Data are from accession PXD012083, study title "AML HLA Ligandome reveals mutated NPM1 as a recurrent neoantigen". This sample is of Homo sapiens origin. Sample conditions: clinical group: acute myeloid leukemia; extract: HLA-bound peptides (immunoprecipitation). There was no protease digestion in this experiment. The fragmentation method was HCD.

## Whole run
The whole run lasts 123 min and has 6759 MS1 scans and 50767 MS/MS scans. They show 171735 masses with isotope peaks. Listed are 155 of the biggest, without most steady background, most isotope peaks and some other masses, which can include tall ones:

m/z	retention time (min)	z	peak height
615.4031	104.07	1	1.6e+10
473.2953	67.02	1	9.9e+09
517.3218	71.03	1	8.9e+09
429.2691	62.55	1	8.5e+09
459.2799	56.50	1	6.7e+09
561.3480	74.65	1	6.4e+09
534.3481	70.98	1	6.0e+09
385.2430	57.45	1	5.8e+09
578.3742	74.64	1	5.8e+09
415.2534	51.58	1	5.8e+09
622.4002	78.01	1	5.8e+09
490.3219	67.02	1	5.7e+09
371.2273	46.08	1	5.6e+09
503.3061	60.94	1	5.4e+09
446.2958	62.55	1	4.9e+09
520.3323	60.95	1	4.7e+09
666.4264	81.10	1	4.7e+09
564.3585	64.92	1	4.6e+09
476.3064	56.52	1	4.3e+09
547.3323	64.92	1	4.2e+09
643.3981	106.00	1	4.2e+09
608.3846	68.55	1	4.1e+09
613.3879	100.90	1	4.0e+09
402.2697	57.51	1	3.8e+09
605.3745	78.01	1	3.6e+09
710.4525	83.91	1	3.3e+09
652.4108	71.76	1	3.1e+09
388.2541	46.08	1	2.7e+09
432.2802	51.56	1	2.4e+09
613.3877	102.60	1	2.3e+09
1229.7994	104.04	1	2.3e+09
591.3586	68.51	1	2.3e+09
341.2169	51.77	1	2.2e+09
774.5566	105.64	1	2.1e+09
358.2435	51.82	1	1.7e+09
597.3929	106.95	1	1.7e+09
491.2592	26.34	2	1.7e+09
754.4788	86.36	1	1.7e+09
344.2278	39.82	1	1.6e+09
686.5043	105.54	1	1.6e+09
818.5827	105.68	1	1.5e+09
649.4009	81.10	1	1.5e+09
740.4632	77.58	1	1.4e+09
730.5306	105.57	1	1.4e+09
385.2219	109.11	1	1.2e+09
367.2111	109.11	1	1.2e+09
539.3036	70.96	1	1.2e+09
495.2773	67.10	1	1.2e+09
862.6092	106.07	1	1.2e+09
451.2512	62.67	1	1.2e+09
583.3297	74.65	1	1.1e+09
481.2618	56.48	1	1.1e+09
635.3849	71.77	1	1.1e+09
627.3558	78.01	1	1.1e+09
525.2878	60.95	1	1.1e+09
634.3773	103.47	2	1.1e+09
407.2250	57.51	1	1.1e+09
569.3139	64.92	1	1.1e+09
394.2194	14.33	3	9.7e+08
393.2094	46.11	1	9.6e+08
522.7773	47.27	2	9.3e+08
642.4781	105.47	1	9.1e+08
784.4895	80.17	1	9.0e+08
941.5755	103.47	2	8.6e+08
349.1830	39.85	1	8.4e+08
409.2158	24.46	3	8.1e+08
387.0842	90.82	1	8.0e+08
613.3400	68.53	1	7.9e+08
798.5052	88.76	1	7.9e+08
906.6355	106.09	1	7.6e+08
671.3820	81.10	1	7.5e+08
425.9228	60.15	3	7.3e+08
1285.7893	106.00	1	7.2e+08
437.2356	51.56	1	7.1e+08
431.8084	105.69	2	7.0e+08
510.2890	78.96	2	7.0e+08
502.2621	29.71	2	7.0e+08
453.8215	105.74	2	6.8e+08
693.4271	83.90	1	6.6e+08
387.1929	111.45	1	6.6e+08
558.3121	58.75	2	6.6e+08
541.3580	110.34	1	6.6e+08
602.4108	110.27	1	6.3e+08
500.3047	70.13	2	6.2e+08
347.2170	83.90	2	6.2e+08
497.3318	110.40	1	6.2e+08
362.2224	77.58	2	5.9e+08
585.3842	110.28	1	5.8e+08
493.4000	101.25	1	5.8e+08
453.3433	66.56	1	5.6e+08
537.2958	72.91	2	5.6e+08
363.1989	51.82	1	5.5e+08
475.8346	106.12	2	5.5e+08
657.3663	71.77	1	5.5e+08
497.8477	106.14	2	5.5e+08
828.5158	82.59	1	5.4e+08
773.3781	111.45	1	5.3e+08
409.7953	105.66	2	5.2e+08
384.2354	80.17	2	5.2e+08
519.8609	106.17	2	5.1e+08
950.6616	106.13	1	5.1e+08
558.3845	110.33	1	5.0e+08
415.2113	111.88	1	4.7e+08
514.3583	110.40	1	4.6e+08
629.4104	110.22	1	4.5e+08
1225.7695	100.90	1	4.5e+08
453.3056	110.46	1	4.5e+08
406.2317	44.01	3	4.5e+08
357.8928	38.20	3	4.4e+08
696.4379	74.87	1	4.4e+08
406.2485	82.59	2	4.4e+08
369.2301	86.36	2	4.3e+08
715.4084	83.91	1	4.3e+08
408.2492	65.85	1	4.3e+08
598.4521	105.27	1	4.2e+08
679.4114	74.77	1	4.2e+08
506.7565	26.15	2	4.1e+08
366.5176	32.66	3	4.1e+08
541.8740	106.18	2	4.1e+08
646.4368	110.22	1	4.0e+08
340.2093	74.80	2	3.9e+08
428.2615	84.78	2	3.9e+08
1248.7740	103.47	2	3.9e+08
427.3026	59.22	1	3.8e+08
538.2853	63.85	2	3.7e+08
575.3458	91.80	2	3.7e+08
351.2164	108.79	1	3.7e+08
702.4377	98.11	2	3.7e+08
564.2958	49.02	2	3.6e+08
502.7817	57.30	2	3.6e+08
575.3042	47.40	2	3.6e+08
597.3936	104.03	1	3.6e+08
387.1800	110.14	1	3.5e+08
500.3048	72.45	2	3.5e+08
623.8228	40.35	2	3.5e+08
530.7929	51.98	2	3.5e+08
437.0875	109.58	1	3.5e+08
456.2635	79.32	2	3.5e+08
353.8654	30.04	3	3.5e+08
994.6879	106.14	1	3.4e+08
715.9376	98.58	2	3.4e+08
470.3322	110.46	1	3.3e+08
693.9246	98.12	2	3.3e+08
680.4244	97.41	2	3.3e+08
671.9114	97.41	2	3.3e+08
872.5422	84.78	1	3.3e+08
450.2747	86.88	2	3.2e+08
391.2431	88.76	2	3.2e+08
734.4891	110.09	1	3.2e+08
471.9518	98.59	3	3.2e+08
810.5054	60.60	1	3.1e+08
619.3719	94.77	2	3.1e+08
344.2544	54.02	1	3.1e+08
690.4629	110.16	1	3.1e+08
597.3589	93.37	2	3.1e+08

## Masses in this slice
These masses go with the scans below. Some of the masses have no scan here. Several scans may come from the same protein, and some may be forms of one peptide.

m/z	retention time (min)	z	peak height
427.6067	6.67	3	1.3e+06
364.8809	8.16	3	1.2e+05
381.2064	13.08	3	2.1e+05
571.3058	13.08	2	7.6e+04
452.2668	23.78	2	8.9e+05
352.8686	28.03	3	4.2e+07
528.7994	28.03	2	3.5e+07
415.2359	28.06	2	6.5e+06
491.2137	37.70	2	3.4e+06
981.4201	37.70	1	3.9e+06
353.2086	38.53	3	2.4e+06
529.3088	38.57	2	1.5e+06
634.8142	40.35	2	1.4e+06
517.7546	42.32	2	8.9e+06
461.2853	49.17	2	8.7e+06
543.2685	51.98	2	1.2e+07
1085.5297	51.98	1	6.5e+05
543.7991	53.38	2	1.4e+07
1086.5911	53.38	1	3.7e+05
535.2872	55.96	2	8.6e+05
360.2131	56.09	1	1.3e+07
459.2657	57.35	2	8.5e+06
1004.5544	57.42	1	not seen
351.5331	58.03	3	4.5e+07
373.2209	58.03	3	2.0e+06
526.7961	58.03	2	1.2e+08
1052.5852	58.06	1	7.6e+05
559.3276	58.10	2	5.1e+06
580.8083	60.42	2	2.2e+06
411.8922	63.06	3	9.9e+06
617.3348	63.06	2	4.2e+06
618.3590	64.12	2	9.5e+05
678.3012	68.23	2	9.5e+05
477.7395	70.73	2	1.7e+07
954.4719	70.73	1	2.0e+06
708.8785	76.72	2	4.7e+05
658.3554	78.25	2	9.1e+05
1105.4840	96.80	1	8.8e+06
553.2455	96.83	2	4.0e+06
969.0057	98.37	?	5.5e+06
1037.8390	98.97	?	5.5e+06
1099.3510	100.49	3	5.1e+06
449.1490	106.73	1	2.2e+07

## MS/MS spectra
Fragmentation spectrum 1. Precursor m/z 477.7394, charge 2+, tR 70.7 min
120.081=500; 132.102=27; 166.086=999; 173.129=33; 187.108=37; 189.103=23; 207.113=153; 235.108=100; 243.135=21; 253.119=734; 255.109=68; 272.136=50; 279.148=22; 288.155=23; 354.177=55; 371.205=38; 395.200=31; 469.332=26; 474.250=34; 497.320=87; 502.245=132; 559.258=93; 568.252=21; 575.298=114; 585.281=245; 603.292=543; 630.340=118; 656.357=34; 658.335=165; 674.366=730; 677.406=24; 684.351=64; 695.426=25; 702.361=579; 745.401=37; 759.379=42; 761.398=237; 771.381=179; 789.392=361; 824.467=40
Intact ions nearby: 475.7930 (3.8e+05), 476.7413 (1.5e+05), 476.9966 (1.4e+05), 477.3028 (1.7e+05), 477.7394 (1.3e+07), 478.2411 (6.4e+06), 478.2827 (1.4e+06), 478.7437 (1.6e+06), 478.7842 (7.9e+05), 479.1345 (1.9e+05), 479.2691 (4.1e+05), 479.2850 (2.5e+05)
Proposed sequence: DRVMTVSF [99%]
From: Histone deacetylase 2 (HDAC2, Q92769) (or a close relative)
What each peak is: 166.086 y1; 253.119 y2; 674.366 a6; 702.361 b6; 603.292 b5; 120.081 immonium F; 789.392 b7; 585.281 b5-18; 761.398 a7; 771.381 b7-18; 502.245 b4; 575.298 a5; 235.108 y2-18; 255.109 b2-17; 684.351 b6-18; 354.177 b3-17; 272.136 b2; 371.205 b3; 187.108 internal VS; 474.250 a4; 395.200 b7^2+; 288.155 internal TVS

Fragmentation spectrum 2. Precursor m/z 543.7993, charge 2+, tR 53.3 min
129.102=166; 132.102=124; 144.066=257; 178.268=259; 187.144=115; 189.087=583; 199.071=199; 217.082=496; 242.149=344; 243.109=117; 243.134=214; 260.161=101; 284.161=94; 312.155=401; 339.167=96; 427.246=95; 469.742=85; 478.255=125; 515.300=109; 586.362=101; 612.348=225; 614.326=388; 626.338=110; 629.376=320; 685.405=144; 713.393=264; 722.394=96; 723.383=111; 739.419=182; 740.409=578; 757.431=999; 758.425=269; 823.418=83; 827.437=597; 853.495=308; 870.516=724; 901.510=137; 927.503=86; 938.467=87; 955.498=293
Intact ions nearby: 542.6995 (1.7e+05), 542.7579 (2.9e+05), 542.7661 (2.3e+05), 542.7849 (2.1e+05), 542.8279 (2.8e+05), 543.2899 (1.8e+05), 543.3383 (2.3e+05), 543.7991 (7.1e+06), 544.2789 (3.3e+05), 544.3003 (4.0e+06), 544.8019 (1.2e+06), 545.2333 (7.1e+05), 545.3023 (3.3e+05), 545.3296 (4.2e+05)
Proposed sequence: DTLQRVNQL [99%]
From: CCAAT/enhancer-binding protein gamma (CEBPG, P53567)
What each peak is: 757.431 y6; 870.516 y7; 827.437 b7; 189.087 a2; 740.409 y6-17; 217.082 b2; 312.155 b3-18; 614.326 b5; 242.149 y2-18; 629.376 y5; 853.495 y7-17; 955.498 b8; 713.393 b6; 612.348 y5-17; 243.134 y2-17; 199.071 b2-18; 685.405 a6; 478.255 b8^2+; 132.102 y1; 243.109 internal NQ; 260.161 y2; 427.246 y7-17^2+; 938.467 b8-17; 927.503 a8; 469.742 b8-17^2+

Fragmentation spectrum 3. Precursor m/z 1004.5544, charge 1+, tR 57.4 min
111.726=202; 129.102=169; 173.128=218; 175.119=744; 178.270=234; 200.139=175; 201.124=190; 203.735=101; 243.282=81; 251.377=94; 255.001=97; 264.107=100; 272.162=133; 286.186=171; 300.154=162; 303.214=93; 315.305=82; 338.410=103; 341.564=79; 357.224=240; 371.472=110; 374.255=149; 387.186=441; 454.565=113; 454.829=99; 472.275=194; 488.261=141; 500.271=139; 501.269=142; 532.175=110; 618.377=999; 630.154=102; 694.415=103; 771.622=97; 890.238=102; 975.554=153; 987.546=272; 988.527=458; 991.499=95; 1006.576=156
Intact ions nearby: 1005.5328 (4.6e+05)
Proposed sequence: SLADIMAKR [99%]
From: Large ribosomal subunit protein eL24 (RPL24, P83731)
What each peak is: 618.377 y5; 175.119 y1; 387.186 b4; 173.128 a2; 472.275 a5; 201.124 b2; 200.139 internal AK; 300.154 internal LAD; 374.255 y3; 488.261 y4-17; 500.271 b5; 272.162 b3; 303.214 y2

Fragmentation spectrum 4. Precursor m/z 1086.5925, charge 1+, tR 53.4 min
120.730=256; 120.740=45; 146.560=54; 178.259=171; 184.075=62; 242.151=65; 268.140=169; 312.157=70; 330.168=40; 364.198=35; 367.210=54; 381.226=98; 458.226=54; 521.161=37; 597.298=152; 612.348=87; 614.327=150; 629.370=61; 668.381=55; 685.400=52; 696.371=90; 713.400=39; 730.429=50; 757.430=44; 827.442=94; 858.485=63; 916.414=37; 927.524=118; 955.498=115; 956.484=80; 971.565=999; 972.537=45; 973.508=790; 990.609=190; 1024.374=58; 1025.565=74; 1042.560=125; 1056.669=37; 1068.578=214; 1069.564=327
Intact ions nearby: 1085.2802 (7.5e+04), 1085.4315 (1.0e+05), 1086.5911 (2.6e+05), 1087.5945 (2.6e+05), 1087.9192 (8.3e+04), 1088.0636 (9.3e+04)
The same neutral mass as scan 2, in a different charge state and at about the same time. Shared peaks include scan 2's b5, b6, b7, b8, y5 and y6.
Proposed sequence: DTLQRVNQL [99%]
From: CCAAT/enhancer-binding protein gamma (CEBPG, P53567)
What each peak is: 971.565 y8; 1069.564 parent-17; 1068.578 parent-18; 597.298 b5-17; 614.327 b5; 955.498 b8; 827.442 b7; 696.371 b6-17; 612.348 y5-17; 242.151 y2-18; 629.370 y5; 458.226 b4; 685.400 a6; 757.430 y6; 330.168 b3; 713.400 b6

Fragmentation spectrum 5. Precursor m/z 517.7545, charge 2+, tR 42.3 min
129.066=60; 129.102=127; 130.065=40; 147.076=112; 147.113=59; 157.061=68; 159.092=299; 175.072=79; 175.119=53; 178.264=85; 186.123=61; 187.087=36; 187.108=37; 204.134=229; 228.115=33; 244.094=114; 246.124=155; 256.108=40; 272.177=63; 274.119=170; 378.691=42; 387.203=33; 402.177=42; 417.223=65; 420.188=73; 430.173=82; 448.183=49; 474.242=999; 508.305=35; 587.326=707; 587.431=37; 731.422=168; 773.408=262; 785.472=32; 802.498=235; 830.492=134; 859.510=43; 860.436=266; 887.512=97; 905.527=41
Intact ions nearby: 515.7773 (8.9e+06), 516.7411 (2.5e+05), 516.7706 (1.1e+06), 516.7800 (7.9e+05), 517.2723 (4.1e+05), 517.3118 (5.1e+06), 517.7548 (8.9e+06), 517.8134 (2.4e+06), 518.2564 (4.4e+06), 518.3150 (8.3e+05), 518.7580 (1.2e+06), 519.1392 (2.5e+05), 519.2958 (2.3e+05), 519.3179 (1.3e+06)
Proposed sequence: SSSWIGNQR [99%]
From: Homologous recombination OB-fold protein (HROB, Q8N3J3)
What each peak is: 474.242 y4; 587.326 y5; 159.092 immonium W; 860.436 y7; 773.408 y6; 274.119 internal SW; 246.124 internal SW-28; 244.094 b3-18; 147.076 a2; 430.173 b4-18; 175.072 b2; 420.188 a4; 157.061 b2-18; 417.223 y3; 175.119 y1; 448.183 b4; 378.691 y6-17^2+; 256.108 internal SW-18; 387.203 y6^2+

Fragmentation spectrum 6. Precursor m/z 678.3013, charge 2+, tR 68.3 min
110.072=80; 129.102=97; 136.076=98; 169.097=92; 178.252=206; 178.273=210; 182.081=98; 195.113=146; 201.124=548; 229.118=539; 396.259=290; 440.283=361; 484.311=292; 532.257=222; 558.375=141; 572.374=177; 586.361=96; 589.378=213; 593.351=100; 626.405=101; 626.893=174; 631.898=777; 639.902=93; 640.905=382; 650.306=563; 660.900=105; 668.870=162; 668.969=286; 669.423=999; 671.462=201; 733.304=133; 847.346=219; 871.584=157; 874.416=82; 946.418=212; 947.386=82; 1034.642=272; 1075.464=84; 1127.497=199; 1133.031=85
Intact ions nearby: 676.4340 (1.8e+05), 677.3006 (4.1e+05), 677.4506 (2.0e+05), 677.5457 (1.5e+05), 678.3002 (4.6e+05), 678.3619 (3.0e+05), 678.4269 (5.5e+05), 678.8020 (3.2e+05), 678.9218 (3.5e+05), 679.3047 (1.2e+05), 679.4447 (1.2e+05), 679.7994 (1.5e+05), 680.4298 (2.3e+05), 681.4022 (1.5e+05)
Proposed sequence: VECDLTYHNVY [90%]
From: Ubiquitin-protein ligase E3A (UBE3A, Q05086)
What each peak is: 201.124 a2; 229.118 b2; 532.257 y4; 1127.497 y9; 136.076 immonium Y; 182.081 y1; 1075.464 b9; 110.072 immonium H

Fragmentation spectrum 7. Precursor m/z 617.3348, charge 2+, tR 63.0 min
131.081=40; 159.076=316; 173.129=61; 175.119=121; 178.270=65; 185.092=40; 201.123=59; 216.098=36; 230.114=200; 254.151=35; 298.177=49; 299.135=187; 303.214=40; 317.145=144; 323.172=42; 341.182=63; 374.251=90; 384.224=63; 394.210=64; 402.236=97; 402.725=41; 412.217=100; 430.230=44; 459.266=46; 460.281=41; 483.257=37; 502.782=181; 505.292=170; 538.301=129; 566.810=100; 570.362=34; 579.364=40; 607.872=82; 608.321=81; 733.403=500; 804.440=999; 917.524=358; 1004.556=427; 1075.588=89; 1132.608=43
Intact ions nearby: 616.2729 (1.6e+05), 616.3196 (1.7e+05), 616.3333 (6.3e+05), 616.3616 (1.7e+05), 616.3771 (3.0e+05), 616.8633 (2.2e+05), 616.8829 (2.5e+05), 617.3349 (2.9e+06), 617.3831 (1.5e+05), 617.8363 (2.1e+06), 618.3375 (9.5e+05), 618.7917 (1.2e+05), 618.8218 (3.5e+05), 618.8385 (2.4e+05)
Relative to scan 3, the neutral mass is about 229.11 Da heavier. Shared peaks include scan 3's y1, y2 and y3. Shifted by that mass: that scan's b2 to 430.230 (b5 here).
Proposed sequence: TGASLADIMAKR [99%]
From: Large ribosomal subunit protein eL24 (RPL24, P83731)
What each peak is: 804.440 y7; 733.403 y6; 1004.556 y9; 917.524 y8; 159.076 b2; 230.114 b3; 299.135 b4-18; 502.782 y9^2+; 505.292 y4; 317.145 b4; 538.301 y10^2+; 175.119 y1; 566.810 y11^2+; 412.217 b5-18; 402.236 a5; 374.251 y3; 1075.588 y10; 394.210 y7-17^2+; 173.129 internal SL-28; 201.123 internal SL; 459.266 y8^2+; 430.230 b5; 1132.608 y11; 402.725 y7^2+; 303.214 y2; 131.081 a2; 483.257 b6-18; 216.098 internal GAS

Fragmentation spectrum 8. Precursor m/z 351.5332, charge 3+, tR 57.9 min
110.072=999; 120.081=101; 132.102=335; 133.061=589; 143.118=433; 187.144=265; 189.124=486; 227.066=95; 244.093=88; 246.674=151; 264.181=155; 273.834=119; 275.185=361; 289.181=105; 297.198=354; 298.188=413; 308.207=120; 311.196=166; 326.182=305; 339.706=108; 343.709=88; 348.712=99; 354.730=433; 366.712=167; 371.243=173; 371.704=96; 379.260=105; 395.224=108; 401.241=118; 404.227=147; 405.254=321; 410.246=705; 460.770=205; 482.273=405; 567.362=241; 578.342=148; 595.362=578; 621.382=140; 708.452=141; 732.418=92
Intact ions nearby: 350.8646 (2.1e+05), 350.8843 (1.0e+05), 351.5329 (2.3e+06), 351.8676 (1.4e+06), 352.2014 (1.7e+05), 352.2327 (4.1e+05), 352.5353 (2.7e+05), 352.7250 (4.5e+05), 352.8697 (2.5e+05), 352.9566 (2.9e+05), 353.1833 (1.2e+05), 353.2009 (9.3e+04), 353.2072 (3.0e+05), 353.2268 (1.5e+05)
Proposed sequence: DQTIRIHGL [99%]
From: WD40 repeat-containing protein SMU1 (SMU1, Q2TAY7)
What each peak is: 110.072 immonium H; 595.362 y5; 189.124 y2; 354.730 y6^2+; 298.188 y5^2+; 132.102 y1; 405.254 y7^2+; 326.182 y3; 460.770 y8-17^2+; 371.243 internal TIR; 578.342 y5-17; 708.452 y6; 227.066 b2-17; 244.093 b2

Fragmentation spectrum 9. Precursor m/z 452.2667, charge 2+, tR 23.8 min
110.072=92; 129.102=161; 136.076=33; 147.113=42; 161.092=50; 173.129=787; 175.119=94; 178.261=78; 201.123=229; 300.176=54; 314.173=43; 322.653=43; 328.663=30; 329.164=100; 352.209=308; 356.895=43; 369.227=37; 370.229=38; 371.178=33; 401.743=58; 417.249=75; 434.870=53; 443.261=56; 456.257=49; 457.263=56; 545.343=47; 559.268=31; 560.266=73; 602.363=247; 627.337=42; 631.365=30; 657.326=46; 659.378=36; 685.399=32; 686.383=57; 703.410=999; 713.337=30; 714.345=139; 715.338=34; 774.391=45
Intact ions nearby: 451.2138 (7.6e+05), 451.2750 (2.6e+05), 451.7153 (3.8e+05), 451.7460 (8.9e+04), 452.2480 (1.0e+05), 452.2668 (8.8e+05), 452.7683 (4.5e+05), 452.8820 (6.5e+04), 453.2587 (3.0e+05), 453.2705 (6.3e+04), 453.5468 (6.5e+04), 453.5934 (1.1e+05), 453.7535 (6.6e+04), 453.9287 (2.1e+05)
Proposed sequence: TVTGKLER [98%]
From: WD40 repeat-containing protein SMU1 (SMU1, Q2TAY7)
What each peak is: 703.410 y6; 173.129 a2; 352.209 y6^2+; 602.363 y5; 201.123 b2; 175.119 y1; 417.249 y3; 401.743 y7^2+; 686.383 y6-17; 443.261 parent-18^2+; 545.343 y4; 685.399 y6-18

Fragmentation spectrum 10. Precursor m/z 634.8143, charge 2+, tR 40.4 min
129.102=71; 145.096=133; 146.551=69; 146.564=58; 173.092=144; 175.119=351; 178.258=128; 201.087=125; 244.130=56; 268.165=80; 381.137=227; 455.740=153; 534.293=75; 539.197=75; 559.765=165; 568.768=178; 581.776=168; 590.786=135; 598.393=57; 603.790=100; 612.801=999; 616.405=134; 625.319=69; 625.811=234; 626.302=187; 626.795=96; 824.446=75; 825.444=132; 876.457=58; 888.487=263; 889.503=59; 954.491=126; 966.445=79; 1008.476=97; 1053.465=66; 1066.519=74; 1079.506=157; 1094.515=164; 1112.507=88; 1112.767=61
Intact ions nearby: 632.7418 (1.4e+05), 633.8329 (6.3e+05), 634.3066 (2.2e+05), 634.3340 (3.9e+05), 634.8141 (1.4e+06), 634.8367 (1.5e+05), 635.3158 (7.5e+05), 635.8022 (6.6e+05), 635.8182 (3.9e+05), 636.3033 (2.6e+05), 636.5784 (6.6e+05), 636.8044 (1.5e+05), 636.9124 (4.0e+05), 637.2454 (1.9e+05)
Proposed sequence: unknown

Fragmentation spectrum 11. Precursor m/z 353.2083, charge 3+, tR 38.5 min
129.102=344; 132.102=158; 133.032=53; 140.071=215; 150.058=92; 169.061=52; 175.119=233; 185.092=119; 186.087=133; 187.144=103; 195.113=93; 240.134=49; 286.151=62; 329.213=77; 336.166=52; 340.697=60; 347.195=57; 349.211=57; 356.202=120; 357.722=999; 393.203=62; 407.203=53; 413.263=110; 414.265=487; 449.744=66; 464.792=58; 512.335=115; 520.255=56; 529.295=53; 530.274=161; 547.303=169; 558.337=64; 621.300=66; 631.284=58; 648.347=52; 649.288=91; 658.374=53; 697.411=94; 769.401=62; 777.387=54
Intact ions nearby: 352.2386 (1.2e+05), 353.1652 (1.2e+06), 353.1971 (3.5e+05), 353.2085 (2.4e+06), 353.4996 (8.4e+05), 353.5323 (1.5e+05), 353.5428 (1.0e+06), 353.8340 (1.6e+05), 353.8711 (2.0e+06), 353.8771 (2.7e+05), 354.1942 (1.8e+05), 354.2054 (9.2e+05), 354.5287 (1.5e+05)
Proposed sequence: ETLGQVVRR [99%]
From: RAS protein activator like-3 (RASAL3, Q86YV0)
What each peak is: 357.722 y6^2+; 414.265 y7^2+; 175.119 y1; 186.087 internal GQ; 512.335 y4-17; 413.263 y3-17; 697.411 y6-17; 329.213 y5^2+; 464.792 y8^2+; 349.211 y6-17^2+

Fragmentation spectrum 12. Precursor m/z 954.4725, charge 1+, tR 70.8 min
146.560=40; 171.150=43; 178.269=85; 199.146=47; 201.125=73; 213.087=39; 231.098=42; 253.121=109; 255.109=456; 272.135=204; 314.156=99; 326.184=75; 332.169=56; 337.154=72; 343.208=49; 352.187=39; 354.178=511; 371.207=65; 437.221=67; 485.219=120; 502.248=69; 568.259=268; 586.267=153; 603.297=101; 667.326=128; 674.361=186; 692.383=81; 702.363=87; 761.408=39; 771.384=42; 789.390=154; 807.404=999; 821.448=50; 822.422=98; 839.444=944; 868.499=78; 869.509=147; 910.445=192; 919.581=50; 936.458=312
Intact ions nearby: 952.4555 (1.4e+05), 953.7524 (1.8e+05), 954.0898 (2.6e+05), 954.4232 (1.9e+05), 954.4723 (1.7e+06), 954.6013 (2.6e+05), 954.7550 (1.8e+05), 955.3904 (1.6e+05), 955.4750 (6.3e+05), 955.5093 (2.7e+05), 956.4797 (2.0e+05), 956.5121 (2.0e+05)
Same neutral mass as scan 1, at another charge and at about the same time. Shared peaks include that scan's b2, b3, b4, b5, b6, b7 and y2.
Proposed sequence: DRVMTVSF [99%]
From: Histone deacetylase 2 (HDAC2, Q92769) (or a close relative)
What each peak is: 839.444 y7; 936.458 parent-18; 272.135 b2; 789.390 b7; 586.267 b5-17; 485.219 b4-17; 253.121 y2; 603.297 b5; 822.422 y7-17; 702.363 b6; 201.125 internal TV; 502.248 b4; 371.207 b3; 821.448 y7-18; 343.208 a3; 771.384 b7-18; 352.187 y3

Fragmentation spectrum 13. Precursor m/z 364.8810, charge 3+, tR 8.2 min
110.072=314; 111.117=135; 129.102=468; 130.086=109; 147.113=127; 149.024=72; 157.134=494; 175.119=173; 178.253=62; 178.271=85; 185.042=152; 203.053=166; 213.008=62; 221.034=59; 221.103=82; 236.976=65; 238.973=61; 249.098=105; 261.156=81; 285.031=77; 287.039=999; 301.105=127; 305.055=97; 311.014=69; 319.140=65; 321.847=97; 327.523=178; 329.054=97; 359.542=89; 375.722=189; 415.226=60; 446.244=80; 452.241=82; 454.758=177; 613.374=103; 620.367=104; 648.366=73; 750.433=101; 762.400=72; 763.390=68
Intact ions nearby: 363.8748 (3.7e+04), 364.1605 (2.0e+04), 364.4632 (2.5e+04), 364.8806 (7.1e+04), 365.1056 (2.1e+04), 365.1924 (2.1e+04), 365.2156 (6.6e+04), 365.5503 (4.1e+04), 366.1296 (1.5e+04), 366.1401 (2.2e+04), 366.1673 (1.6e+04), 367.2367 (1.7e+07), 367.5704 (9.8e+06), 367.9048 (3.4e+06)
Proposed sequence: ALGTHRPVNK [99%]
From: RAS protein activator like-3 (RASAL3, Q86YV0)
What each peak is: 157.134 a2; 129.102 y1-18; 110.072 immonium H; 375.722 y6^2+; 454.758 y8^2+; 147.113 y1; 130.086 y1-17; 613.374 y5; 750.433 y6; 261.156 y2; 446.244 y8-17^2+

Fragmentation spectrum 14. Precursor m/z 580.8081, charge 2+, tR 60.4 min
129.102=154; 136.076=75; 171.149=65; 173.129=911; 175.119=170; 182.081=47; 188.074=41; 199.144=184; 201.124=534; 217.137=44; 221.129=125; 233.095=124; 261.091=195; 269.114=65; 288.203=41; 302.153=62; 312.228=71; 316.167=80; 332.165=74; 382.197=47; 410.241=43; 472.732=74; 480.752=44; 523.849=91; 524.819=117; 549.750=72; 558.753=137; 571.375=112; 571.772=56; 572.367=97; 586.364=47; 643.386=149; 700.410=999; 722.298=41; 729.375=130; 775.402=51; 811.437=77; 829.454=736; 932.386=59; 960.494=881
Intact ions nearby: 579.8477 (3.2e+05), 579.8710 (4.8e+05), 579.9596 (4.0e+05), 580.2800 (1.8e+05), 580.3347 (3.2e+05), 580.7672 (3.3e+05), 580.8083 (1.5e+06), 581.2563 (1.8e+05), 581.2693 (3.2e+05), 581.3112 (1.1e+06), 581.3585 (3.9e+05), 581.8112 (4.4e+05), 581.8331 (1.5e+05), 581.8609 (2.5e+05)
Proposed sequence: SIMEGGGQILR [99%]
From: RNA 3'-terminal phosphate cyclase (RTCA, O00442)
What each peak is: 700.410 y7; 173.129 a2; 960.494 y9; 829.454 y8; 201.124 b2; 261.091 internal ME; 175.119 y1; 643.386 y6; 233.095 internal ME-28; 811.437 y8-18; 332.165 b3; 586.364 y5; 480.752 y9^2+; 288.203 y2

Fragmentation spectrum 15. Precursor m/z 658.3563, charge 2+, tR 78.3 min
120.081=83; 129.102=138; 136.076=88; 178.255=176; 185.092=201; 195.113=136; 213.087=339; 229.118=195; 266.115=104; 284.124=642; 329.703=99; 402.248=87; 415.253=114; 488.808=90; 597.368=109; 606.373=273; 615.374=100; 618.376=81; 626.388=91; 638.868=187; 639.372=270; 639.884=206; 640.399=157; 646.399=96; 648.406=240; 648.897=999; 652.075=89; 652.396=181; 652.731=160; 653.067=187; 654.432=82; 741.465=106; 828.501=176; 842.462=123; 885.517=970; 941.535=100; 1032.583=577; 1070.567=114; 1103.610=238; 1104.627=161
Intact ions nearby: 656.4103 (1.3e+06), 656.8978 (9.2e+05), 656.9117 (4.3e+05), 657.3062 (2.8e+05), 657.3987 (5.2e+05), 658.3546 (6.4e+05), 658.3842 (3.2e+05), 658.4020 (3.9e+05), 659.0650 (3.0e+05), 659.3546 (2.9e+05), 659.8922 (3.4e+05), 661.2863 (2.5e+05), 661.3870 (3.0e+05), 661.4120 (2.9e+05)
Proposed sequence: DPAFGSSGRPLLV [98%]
From: F-box only protein 4 (FBXO4, Q9UKT5)
What each peak is: 885.517 y9; 284.124 b3; 1032.583 y10; 213.087 b2; 1103.610 y11; 185.092 a2; 828.501 y8; 741.465 y7; 266.115 b3-18; 120.081 immonium F; 654.432 y6

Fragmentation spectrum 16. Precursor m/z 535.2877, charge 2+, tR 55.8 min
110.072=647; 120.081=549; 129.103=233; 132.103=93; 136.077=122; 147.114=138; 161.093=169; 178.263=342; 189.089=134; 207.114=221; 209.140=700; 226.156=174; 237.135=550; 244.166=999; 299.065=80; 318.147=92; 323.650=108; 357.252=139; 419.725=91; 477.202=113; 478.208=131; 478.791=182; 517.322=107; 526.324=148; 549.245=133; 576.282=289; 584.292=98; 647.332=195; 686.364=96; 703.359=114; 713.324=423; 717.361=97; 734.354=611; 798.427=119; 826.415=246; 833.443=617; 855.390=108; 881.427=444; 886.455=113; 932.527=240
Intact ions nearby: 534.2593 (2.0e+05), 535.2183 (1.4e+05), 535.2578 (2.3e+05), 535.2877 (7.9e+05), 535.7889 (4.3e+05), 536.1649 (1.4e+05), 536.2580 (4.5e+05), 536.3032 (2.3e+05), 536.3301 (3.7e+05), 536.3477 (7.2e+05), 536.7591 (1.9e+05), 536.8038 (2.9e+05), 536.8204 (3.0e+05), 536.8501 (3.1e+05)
Proposed sequence: HVAEFELPK [99%]
From: Immunoglobulin-binding protein 1 (IGBP1, P78318)
What each peak is: 244.166 y2; 209.140 a2; 110.072 immonium H; 833.443 y7; 237.135 b2; 120.081 immonium F; 713.324 b6; 826.415 b7; 932.527 y8; 129.103 y1-18; 226.156 y2-18; 357.252 y3; 147.114 y1; 477.202 internal AEFE; 584.292 b5

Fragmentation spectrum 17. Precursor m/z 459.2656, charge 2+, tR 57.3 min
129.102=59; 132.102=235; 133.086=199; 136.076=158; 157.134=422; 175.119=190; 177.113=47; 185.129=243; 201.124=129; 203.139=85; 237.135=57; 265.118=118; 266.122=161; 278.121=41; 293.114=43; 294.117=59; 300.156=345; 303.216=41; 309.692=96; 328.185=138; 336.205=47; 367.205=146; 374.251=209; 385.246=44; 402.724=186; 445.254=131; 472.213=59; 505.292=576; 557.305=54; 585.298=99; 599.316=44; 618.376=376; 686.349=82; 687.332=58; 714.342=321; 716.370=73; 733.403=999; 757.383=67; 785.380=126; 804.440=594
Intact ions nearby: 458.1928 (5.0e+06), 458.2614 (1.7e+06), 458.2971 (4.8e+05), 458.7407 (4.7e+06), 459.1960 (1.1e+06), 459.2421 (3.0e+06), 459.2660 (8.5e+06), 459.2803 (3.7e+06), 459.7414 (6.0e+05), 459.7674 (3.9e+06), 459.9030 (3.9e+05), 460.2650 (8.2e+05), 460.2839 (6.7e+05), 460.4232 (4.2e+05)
Compared with scan 3, this peptide measures about 87.03 Da lighter. Recurring here: scan 3's y1, y2, y3 and y5. Shifted by that mass: that scan's b3 to 185.129 (b2 here), b4 to 300.156 (b3 here).
Proposed sequence: LADIMAKR [99%]
From: Large ribosomal subunit protein eL24 (RPL24, P83731)
What each peak is: 733.403 y6; 804.440 y7; 505.292 y4; 157.134 a2; 618.376 y5; 300.156 b3; 185.129 b2; 374.251 y3; 175.119 y1; 402.724 y7^2+; 367.205 y6^2+; 309.692 y5^2+; 716.370 y6-17; 303.216 y2

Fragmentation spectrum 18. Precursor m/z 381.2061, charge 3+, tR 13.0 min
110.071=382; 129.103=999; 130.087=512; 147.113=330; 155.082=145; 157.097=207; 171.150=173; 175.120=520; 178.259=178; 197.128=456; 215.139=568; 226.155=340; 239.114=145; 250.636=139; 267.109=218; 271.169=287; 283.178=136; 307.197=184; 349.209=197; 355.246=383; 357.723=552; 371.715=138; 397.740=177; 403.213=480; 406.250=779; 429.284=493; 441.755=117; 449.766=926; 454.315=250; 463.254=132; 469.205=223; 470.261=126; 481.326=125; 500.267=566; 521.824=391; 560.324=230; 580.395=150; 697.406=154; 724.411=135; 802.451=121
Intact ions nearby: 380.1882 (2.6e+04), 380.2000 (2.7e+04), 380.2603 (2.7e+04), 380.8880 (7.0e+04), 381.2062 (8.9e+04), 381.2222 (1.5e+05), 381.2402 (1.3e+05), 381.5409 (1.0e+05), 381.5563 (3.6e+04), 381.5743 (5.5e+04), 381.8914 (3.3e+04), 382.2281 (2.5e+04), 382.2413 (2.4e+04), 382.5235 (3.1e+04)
Proposed sequence: TTHEIMGPKK [99%]
From: Phosphatidylinositol-binding clathrin assembly protein (PICALM, Q13492)
What each peak is: 129.103 y1-18; 130.087 y1-17; 429.284 y4; 110.071 immonium H; 147.113 y1; 560.324 y5; 469.205 b4; 470.261 y8^2+; 802.451 y7

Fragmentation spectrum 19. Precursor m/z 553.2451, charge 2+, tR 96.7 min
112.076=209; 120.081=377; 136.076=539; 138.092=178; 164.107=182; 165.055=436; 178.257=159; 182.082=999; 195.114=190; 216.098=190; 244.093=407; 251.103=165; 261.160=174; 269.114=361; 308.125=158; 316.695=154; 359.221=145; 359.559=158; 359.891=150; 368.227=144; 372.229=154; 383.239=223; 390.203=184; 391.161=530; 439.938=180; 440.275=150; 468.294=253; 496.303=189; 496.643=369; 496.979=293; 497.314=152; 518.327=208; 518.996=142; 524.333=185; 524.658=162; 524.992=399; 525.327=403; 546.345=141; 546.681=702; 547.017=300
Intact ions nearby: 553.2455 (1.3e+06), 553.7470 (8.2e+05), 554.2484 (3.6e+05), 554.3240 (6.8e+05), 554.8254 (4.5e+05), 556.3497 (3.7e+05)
Proposed sequence: NEFLEFGSY [98%]
From: 55 kDa erythrocyte membrane protein (MPP1, Q00013)
What each peak is: 182.082 y1; 136.076 immonium Y; 391.161 b3; 244.093 b2; 120.081 immonium F; 269.114 y2; 216.098 a2; 390.203 internal EFL; 251.103 y2-18; 308.125 y3-18

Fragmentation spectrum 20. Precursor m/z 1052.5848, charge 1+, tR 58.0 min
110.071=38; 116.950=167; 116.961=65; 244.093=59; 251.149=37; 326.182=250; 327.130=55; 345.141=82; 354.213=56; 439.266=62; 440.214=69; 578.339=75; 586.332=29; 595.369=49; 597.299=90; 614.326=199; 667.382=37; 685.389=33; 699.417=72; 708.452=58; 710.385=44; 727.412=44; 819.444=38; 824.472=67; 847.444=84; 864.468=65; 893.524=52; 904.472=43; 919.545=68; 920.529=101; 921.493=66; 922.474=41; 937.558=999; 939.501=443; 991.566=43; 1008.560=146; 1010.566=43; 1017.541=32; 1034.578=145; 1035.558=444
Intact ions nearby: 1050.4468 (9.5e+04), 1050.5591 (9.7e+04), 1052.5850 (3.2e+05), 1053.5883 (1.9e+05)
The same neutral mass as scan 8, in a different charge state and at about the same time. Shared peaks include that scan's b2, y3, y5 and y6.
Proposed sequence: DQTIRIHGL [99%]
From: WD40 repeat-containing protein SMU1 (SMU1, Q2TAY7)
What each peak is: 937.558 y8; 1035.558 parent-17; 326.182 y3; 614.326 b5; 1034.578 parent-18; 920.529 y8-17; 597.299 b5-17; 847.444 b7-17; 345.141 b3; 578.339 y5-17; 699.417 a6; 440.214 b4-18; 919.545 y8-18; 921.493 b8; 864.468 b7; 439.266 y4; 244.093 b2; 708.452 y6; 595.369 y5; 710.385 b6-17; 727.412 b6; 904.472 b8-17; 110.071 immonium H; 251.149 internal IH; 586.332 a5

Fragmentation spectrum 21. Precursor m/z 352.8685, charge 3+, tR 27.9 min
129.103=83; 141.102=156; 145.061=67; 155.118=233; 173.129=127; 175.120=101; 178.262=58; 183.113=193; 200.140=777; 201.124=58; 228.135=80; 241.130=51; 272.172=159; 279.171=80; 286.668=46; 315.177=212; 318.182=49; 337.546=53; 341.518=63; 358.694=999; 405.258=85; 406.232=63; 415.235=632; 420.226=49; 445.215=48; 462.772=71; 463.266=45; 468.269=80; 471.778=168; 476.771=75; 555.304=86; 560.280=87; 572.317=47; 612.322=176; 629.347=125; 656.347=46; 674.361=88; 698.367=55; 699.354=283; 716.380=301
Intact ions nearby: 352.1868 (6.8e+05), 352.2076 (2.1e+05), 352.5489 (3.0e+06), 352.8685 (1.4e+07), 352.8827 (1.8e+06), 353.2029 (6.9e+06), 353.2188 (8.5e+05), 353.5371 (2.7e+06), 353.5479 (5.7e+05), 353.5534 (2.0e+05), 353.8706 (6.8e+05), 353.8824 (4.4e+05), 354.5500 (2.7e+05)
Proposed sequence: NIISGSGRPR [99%]
From: HIRA-interacting protein 3 (HIRIP3, Q9BW71)
What each peak is: 358.694 y7^2+; 200.140 a2; 415.235 y8^2+; 716.380 y7; 699.354 y7-17; 315.177 y6^2+; 183.113 internal IS-18; 612.322 y6-17; 471.778 y9^2+; 272.172 y2; 173.129 internal IS-28; 629.347 y6; 175.120 y1; 555.304 y5-17; 228.135 b2; 468.269 y4-17; 462.772 y9-18^2+; 145.061 internal SG; 406.232 y8-18^2+; 201.124 internal IS; 698.367 y7-18; 286.668 y5^2+; 463.266 y9-17^2+

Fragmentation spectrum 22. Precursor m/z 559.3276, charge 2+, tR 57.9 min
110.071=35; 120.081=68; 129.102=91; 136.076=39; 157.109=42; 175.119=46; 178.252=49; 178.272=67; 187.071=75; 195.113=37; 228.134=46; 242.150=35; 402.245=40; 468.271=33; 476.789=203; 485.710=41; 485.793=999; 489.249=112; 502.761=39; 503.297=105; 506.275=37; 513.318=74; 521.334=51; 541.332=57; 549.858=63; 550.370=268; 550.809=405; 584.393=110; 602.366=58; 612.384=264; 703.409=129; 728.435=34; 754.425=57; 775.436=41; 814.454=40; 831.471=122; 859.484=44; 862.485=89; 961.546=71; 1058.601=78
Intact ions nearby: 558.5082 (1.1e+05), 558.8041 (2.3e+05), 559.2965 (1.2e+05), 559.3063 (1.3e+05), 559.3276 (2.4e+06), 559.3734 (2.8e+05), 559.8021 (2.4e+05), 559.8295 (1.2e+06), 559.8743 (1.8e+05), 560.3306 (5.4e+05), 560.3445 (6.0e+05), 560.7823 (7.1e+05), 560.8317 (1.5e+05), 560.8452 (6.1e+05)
Proposed sequence: RVSGLVPSRF [99%]
From: Transmembrane protein 107 (TMEM107, Q6UX40)
What each peak is: 550.809 parent-17^2+; 612.384 b6; 476.789 b9^2+; 489.249 y4-17; 584.393 a6; 862.485 y8; 513.318 b5; 961.546 y9; 120.081 immonium F; 775.436 y7; 506.275 y4; 468.271 b9-17^2+

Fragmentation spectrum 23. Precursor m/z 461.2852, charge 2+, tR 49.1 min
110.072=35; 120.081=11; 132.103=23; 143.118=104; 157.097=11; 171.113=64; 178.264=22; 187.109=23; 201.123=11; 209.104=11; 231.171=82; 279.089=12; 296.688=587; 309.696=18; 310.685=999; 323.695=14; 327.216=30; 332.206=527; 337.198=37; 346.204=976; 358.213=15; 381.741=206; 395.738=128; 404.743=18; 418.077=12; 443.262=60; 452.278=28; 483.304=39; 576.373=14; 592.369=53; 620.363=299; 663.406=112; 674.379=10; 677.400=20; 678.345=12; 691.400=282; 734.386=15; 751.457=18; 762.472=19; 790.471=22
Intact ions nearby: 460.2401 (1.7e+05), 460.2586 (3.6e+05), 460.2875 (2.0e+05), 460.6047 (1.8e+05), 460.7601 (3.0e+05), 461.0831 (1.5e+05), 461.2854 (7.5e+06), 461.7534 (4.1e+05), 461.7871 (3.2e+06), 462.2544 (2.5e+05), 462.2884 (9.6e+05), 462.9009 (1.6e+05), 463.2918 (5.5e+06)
Proposed sequence: GIRVGHAVL [99%]
From: Trafficking protein particle complex subunit 4 (TRAPPC4, Q9Y296)
What each peak is: 310.685 b6^2+; 346.204 b7^2+; 620.363 b6; 691.400 b7; 395.738 b8^2+; 663.406 a7; 143.118 a2; 231.171 y2; 171.113 b2; 592.369 a6; 483.304 b5; 337.198 b7-18^2+; 110.072 immonium H; 327.216 b3; 452.278 parent-18^2+; 132.103 y1; 790.471 b8; 762.472 a8; 751.457 y7; 209.104 internal HA; 157.097 internal VG; 674.379 b7-17

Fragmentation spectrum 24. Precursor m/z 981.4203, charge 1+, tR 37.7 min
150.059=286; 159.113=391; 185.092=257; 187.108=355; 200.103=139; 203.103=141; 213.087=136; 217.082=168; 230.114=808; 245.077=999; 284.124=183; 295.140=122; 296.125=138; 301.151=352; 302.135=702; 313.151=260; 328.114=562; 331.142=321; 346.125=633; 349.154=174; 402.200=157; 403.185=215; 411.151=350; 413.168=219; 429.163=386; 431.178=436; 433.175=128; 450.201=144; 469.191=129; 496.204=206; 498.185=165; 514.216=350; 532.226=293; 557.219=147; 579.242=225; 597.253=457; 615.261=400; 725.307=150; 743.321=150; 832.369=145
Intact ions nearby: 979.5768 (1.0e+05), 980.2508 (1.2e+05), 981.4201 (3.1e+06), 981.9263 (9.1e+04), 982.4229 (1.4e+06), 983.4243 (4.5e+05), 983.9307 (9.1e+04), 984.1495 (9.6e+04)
Proposed sequence: SVDETTQAM [99%]
From: Splicing factor U2AF 65 kDa subunit (U2AF2, P26368)
What each peak is: 302.135 b3; 346.125 internal DET; 328.114 internal DET-18; 431.178 b4; 615.261 b6-18; 159.113 a2; 187.108 b2; 301.151 internal TQA; 514.216 b5-18; 331.142 y3-18; 532.226 b5; 150.059 y1; 413.168 b4-18; 403.185 a4; 349.154 y3; 402.200 internal TTQA; 743.321 b7-18; 832.369 b8; 450.201 y4; 433.175 y4-17

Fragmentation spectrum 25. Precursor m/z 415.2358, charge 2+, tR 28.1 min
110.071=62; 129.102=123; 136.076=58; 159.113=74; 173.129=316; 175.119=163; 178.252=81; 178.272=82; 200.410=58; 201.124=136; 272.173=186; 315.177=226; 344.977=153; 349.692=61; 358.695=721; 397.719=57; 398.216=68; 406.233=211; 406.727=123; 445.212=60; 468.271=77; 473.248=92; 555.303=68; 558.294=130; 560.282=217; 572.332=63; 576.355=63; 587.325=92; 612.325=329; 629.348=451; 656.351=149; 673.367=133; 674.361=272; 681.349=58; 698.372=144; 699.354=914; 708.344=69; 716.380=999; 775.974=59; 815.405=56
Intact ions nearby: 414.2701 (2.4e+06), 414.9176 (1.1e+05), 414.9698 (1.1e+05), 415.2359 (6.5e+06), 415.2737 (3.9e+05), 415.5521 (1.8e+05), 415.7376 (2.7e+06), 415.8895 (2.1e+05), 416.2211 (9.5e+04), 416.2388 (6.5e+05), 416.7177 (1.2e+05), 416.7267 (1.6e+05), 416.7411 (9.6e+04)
Relative to scan 21, this peptide measures about 227.13 Da lighter. The peaks in common include that scan's y1, y2, y6, y6^2+, y7 and y7^2+.
Proposed sequence: ISGSGRPR [99%]
From: HIRA-interacting protein 3 (HIRIP3, Q9BW71)
What each peak is: 716.380 y7; 699.354 y7-17; 358.695 y7^2+; 629.348 y6; 612.325 y6-17; 173.129 a2; 315.177 y6^2+; 406.233 parent-18^2+; 272.173 y2; 175.119 y1; 698.372 y7-18; 201.124 b2; 558.294 b6; 406.727 parent-17^2+; 468.271 y4-17; 555.303 y5-17; 398.216 internal SGRP; 572.332 y5; 349.692 y7-18^2+

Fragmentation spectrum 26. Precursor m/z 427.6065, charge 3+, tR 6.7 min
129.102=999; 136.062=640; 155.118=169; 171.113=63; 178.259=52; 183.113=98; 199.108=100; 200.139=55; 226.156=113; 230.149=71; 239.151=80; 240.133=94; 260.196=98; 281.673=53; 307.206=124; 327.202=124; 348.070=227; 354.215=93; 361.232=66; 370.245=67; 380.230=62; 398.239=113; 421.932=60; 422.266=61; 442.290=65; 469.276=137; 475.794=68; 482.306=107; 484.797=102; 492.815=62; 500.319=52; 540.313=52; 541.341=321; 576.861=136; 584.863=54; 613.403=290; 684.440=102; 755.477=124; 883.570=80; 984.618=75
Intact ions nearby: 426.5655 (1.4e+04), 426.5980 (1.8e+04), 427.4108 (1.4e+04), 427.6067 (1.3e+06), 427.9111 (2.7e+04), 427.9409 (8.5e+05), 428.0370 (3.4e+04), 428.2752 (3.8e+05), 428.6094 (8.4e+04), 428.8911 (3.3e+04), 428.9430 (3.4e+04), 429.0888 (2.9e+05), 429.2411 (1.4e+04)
Proposed sequence: KAPTKAAPKQKI [99%]
From: Large ribosomal subunit protein eL24 (RPL24, P83731)
What each peak is: 541.341 y10^2+; 613.403 y5; 469.276 internal PTKAA; 576.861 y11^2+; 327.202 internal PTK; 307.206 y5^2+; 755.477 y7; 398.239 b4; 482.306 internal PKQK; 684.440 y6; 260.196 y2; 183.113 b2-17; 240.133 internal AAP; 354.215 internal PKQ; 883.570 y8; 984.618 y9; 370.245 y3-18; 361.232 y10^3+; 442.290 y8^2+; 492.815 y9^2+; 380.230 b4-18; 422.266 parent-17^3+ iso1; 421.932 parent-17^3+; 200.139 b2

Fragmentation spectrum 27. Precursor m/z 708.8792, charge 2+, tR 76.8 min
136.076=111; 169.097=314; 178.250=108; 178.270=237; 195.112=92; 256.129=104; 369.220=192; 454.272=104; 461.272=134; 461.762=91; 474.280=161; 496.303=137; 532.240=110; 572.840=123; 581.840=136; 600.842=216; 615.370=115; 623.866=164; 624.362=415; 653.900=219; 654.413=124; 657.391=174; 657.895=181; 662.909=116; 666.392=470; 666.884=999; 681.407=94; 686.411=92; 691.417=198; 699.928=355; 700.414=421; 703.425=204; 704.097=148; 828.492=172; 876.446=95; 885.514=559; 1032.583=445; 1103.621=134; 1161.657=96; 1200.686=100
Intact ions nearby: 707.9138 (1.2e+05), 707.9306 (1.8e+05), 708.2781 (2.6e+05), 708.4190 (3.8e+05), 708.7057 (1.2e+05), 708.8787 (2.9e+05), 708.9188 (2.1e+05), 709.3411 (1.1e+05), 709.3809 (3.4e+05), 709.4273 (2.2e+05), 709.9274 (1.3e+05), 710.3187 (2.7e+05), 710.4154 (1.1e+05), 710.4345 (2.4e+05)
Relative to scan 15, the neutral mass is about 101.05 Da heavier. The peaks in common include that scan's y8, y9, y10 and y11.
Proposed sequence: TDPAFGSSGRPLLV [90%]
From: F-box only protein 4 (FBXO4, Q9UKT5)
What each peak is: 885.514 y9; 1032.583 y10; 600.842 y12^2+; 828.492 y8; 1103.621 y11; 532.240 b5

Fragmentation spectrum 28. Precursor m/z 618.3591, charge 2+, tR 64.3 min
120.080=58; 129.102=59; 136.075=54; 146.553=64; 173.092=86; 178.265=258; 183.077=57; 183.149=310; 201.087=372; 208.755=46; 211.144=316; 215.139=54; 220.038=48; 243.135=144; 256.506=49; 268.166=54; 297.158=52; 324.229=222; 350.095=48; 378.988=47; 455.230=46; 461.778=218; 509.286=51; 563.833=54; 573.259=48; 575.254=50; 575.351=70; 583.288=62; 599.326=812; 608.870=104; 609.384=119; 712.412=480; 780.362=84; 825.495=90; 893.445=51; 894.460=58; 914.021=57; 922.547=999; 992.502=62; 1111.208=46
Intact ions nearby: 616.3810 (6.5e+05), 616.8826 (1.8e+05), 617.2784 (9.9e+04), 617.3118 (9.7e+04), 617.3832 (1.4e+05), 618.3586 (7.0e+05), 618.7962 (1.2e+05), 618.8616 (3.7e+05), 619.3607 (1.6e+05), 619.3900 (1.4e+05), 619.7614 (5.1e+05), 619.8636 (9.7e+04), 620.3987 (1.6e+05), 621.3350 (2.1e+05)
Proposed sequence: EAIPILPAQQR [99%]
From: Homologous recombination OB-fold protein (HROB, Q8N3J3)
What each peak is: 922.547 y8; 599.326 y5; 712.412 y6; 201.087 b2; 211.144 internal IP; 183.149 internal IP-28; 324.229 internal IPI; 461.778 y8^2+; 825.495 y7; 173.092 a2; 183.077 b2-18; 297.158 internal PAQ

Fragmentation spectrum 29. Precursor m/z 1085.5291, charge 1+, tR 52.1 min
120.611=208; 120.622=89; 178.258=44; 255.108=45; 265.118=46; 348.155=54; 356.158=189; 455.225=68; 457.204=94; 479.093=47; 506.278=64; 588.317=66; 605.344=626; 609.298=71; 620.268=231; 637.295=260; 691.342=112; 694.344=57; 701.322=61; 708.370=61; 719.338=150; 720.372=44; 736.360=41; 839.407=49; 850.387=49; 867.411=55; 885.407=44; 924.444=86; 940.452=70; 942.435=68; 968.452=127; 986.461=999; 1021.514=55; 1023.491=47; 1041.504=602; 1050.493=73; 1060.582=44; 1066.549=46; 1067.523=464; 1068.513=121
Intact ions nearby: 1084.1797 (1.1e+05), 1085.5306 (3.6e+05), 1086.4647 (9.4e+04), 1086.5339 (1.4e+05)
Proposed sequence: YTTDRVMTV [99%]
From: Histone deacetylase 2 (HDAC2, Q92769) (or a close relative)
What each peak is: 605.344 y5; 1067.523 parent-18; 637.295 b5; 620.268 b5-17; 719.338 b6-17; 968.452 b8; 1068.513 parent-17; 609.298 a5; 940.452 a8; 588.317 y5-17; 708.370 a6; 867.411 b7; 839.407 a7; 265.118 b2; 720.372 y6; 736.360 b6

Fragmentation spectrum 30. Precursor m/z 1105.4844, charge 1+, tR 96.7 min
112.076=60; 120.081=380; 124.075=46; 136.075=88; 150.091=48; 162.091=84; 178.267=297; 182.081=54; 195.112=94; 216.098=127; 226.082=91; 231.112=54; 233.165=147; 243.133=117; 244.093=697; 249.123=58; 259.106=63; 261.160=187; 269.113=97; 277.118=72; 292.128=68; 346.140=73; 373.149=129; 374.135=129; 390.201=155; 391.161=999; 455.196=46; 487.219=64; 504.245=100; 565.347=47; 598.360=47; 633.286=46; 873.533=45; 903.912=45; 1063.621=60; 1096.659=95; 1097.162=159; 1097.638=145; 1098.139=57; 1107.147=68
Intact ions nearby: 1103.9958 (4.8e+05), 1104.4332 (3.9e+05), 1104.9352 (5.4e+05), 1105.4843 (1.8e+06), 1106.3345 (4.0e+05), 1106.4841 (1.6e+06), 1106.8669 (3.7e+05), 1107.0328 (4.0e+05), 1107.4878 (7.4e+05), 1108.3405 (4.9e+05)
Same neutral mass as scan 19, in a different charge state and at about the same time. Shared peaks include scan 19's b2, b3, y1 and y2.
Proposed sequence: NEFLEFGSY [99%]
From: 55 kDa erythrocyte membrane protein (MPP1, Q00013)
What each peak is: 391.161 b3; 244.093 b2; 120.081 immonium F; 261.160 internal FL; 390.201 internal EFL; 233.165 internal FL-28; 216.098 a2; 243.133 internal LE; 504.245 b4; 269.113 y2; 136.075 immonium Y; 277.118 internal EF; 292.128 internal FGS; 487.219 b4-17; 259.106 internal EF-18; 249.123 internal EF-28; 182.081 y1; 633.286 b5; 455.196 y4-18

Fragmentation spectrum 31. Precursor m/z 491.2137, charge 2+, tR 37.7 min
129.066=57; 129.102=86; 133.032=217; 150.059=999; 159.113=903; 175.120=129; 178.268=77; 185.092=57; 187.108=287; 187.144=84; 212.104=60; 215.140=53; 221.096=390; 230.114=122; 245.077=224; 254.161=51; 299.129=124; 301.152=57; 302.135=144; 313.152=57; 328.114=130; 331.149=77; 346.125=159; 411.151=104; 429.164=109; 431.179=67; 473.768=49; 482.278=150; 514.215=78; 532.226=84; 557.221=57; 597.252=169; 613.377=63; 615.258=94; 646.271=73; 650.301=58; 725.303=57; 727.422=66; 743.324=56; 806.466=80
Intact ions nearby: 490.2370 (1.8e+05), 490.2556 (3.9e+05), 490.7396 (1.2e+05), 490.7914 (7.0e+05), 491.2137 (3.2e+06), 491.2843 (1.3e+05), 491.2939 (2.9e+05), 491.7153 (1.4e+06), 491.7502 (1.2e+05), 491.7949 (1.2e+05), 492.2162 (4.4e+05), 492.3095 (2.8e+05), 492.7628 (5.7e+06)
The same neutral mass as scan 24, in a different charge state and at about the same time. Recurring here: scan 24's b2, b3, b4, b5 and y1.
Proposed sequence: SVDETTQAM [99%]
From: Splicing factor U2AF 65 kDa subunit (U2AF2, P26368)
What each peak is: 150.059 y1; 159.113 a2; 221.096 y2; 187.108 b2; 245.077 internal DE; 346.125 internal DET; 302.135 b3; 328.114 internal DET-18; 230.114 internal TQ; 615.258 b6-18; 532.226 b5; 514.215 b5-18; 431.179 b4; 212.104 internal TQ-18; 301.152 internal TQA; 743.324 b7-18

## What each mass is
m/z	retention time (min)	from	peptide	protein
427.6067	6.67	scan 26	KAPTKAAPKQKI	RPL24
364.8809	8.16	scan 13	ALGTHRPVNK	RASAL3
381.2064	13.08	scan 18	TTHEIMGPKK	PICALM
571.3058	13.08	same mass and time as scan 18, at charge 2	TTHEIMGPKK	PICALM
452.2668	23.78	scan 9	TVTGKLER	SMU1
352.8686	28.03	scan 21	NIISGSGRPR	HIRIP3
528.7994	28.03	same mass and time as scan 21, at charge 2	NIISGSGRPR	HIRIP3
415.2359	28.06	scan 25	ISGSGRPR	HIRIP3
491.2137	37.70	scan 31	SVDETTQAM	U2AF2
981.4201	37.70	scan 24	SVDETTQAM	U2AF2
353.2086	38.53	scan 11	ETLGQVVRR	RASAL3
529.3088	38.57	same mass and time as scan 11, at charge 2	ETLGQVVRR	RASAL3
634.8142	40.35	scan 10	unlabelled	-
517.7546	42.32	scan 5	SSSWIGNQR	HROB
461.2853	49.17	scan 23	GIRVGHAVL	TRAPPC4
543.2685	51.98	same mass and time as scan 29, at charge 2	YTTDRVMTV	HDAC2 (or a close relative)
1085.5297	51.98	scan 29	YTTDRVMTV	HDAC2 (or a close relative)
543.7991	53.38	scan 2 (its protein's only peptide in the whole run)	DTLQRVNQL	CEBPG (rests on one peptide)
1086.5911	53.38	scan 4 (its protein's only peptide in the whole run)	DTLQRVNQL	CEBPG (rests on one peptide)
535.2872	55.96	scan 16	HVAEFELPK	IGBP1
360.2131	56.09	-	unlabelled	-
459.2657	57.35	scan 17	LADIMAKR	RPL24
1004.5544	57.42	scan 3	SLADIMAKR	RPL24
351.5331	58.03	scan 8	DQTIRIHGL	SMU1
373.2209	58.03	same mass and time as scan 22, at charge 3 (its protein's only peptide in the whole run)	RVSGLVPSRF	TMEM107 (rests on one peptide)
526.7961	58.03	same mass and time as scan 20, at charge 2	DQTIRIHGL	SMU1
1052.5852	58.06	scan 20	DQTIRIHGL	SMU1
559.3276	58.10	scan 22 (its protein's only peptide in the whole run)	RVSGLVPSRF	TMEM107 (rests on one peptide)
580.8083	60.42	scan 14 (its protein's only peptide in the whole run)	SIMEGGGQILR	RTCA (rests on one peptide)
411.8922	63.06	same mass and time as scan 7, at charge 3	TGASLADIMAKR	RPL24
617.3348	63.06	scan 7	TGASLADIMAKR	RPL24
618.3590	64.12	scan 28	EAIPILPAQQR	HROB
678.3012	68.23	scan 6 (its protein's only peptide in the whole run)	VECDLTYHNVY	UBE3A (rests on one peptide)
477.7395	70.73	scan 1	DRVMTVSF	HDAC2 (or a close relative)
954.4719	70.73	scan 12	DRVMTVSF	HDAC2 (or a close relative)
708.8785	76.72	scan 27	TDPAFGSSGRPLLV	FBXO4
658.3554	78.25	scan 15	DPAFGSSGRPLLV	FBXO4
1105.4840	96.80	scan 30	NEFLEFGSY	MPP1
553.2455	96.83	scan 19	NEFLEFGSY	MPP1
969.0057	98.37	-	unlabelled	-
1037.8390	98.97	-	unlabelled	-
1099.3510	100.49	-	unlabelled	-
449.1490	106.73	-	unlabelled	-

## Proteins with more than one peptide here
- Scans 1, 12 and 29: 2 peptides of Histone deacetylase 2 (HDAC2, Q92769). These scans cover residues 189-199 of its 488 residues. Each could also come from a close relative.
- Scans 3, 7, 17 and 26: 4 peptides of Large ribosomal subunit protein eL24 (RPL24, P83731). These scans cover residues 83-94 and 131-142 of its 157 residues.
- Scans 5 and 28: 2 peptides of Homologous recombination OB-fold protein (HROB, Q8N3J3). These scans cover residues 107-115 and 181-191 of its 647 residues.
- Scans 8, 9 and 20: 2 peptides of WD40 repeat-containing protein SMU1 (SMU1, Q2TAY7). These scans cover residues 328-336 and 471-478 of its 513 residues.
- Scans 11 and 13: 2 peptides of RAS protein activator like-3 (RASAL3, Q86YV0). These scans cover residues 523-531 and 881-890 of its 1011 residues.
- Scans 15 and 27: 2 peptides of F-box only protein 4 (FBXO4, Q9UKT5). These scans cover residues 314-327 of its 387 residues.
- Scans 21 and 25: 2 peptides of HIRA-interacting protein 3 (HIRIP3, Q9BW71). These scans cover residues 497-506 of its 556 residues.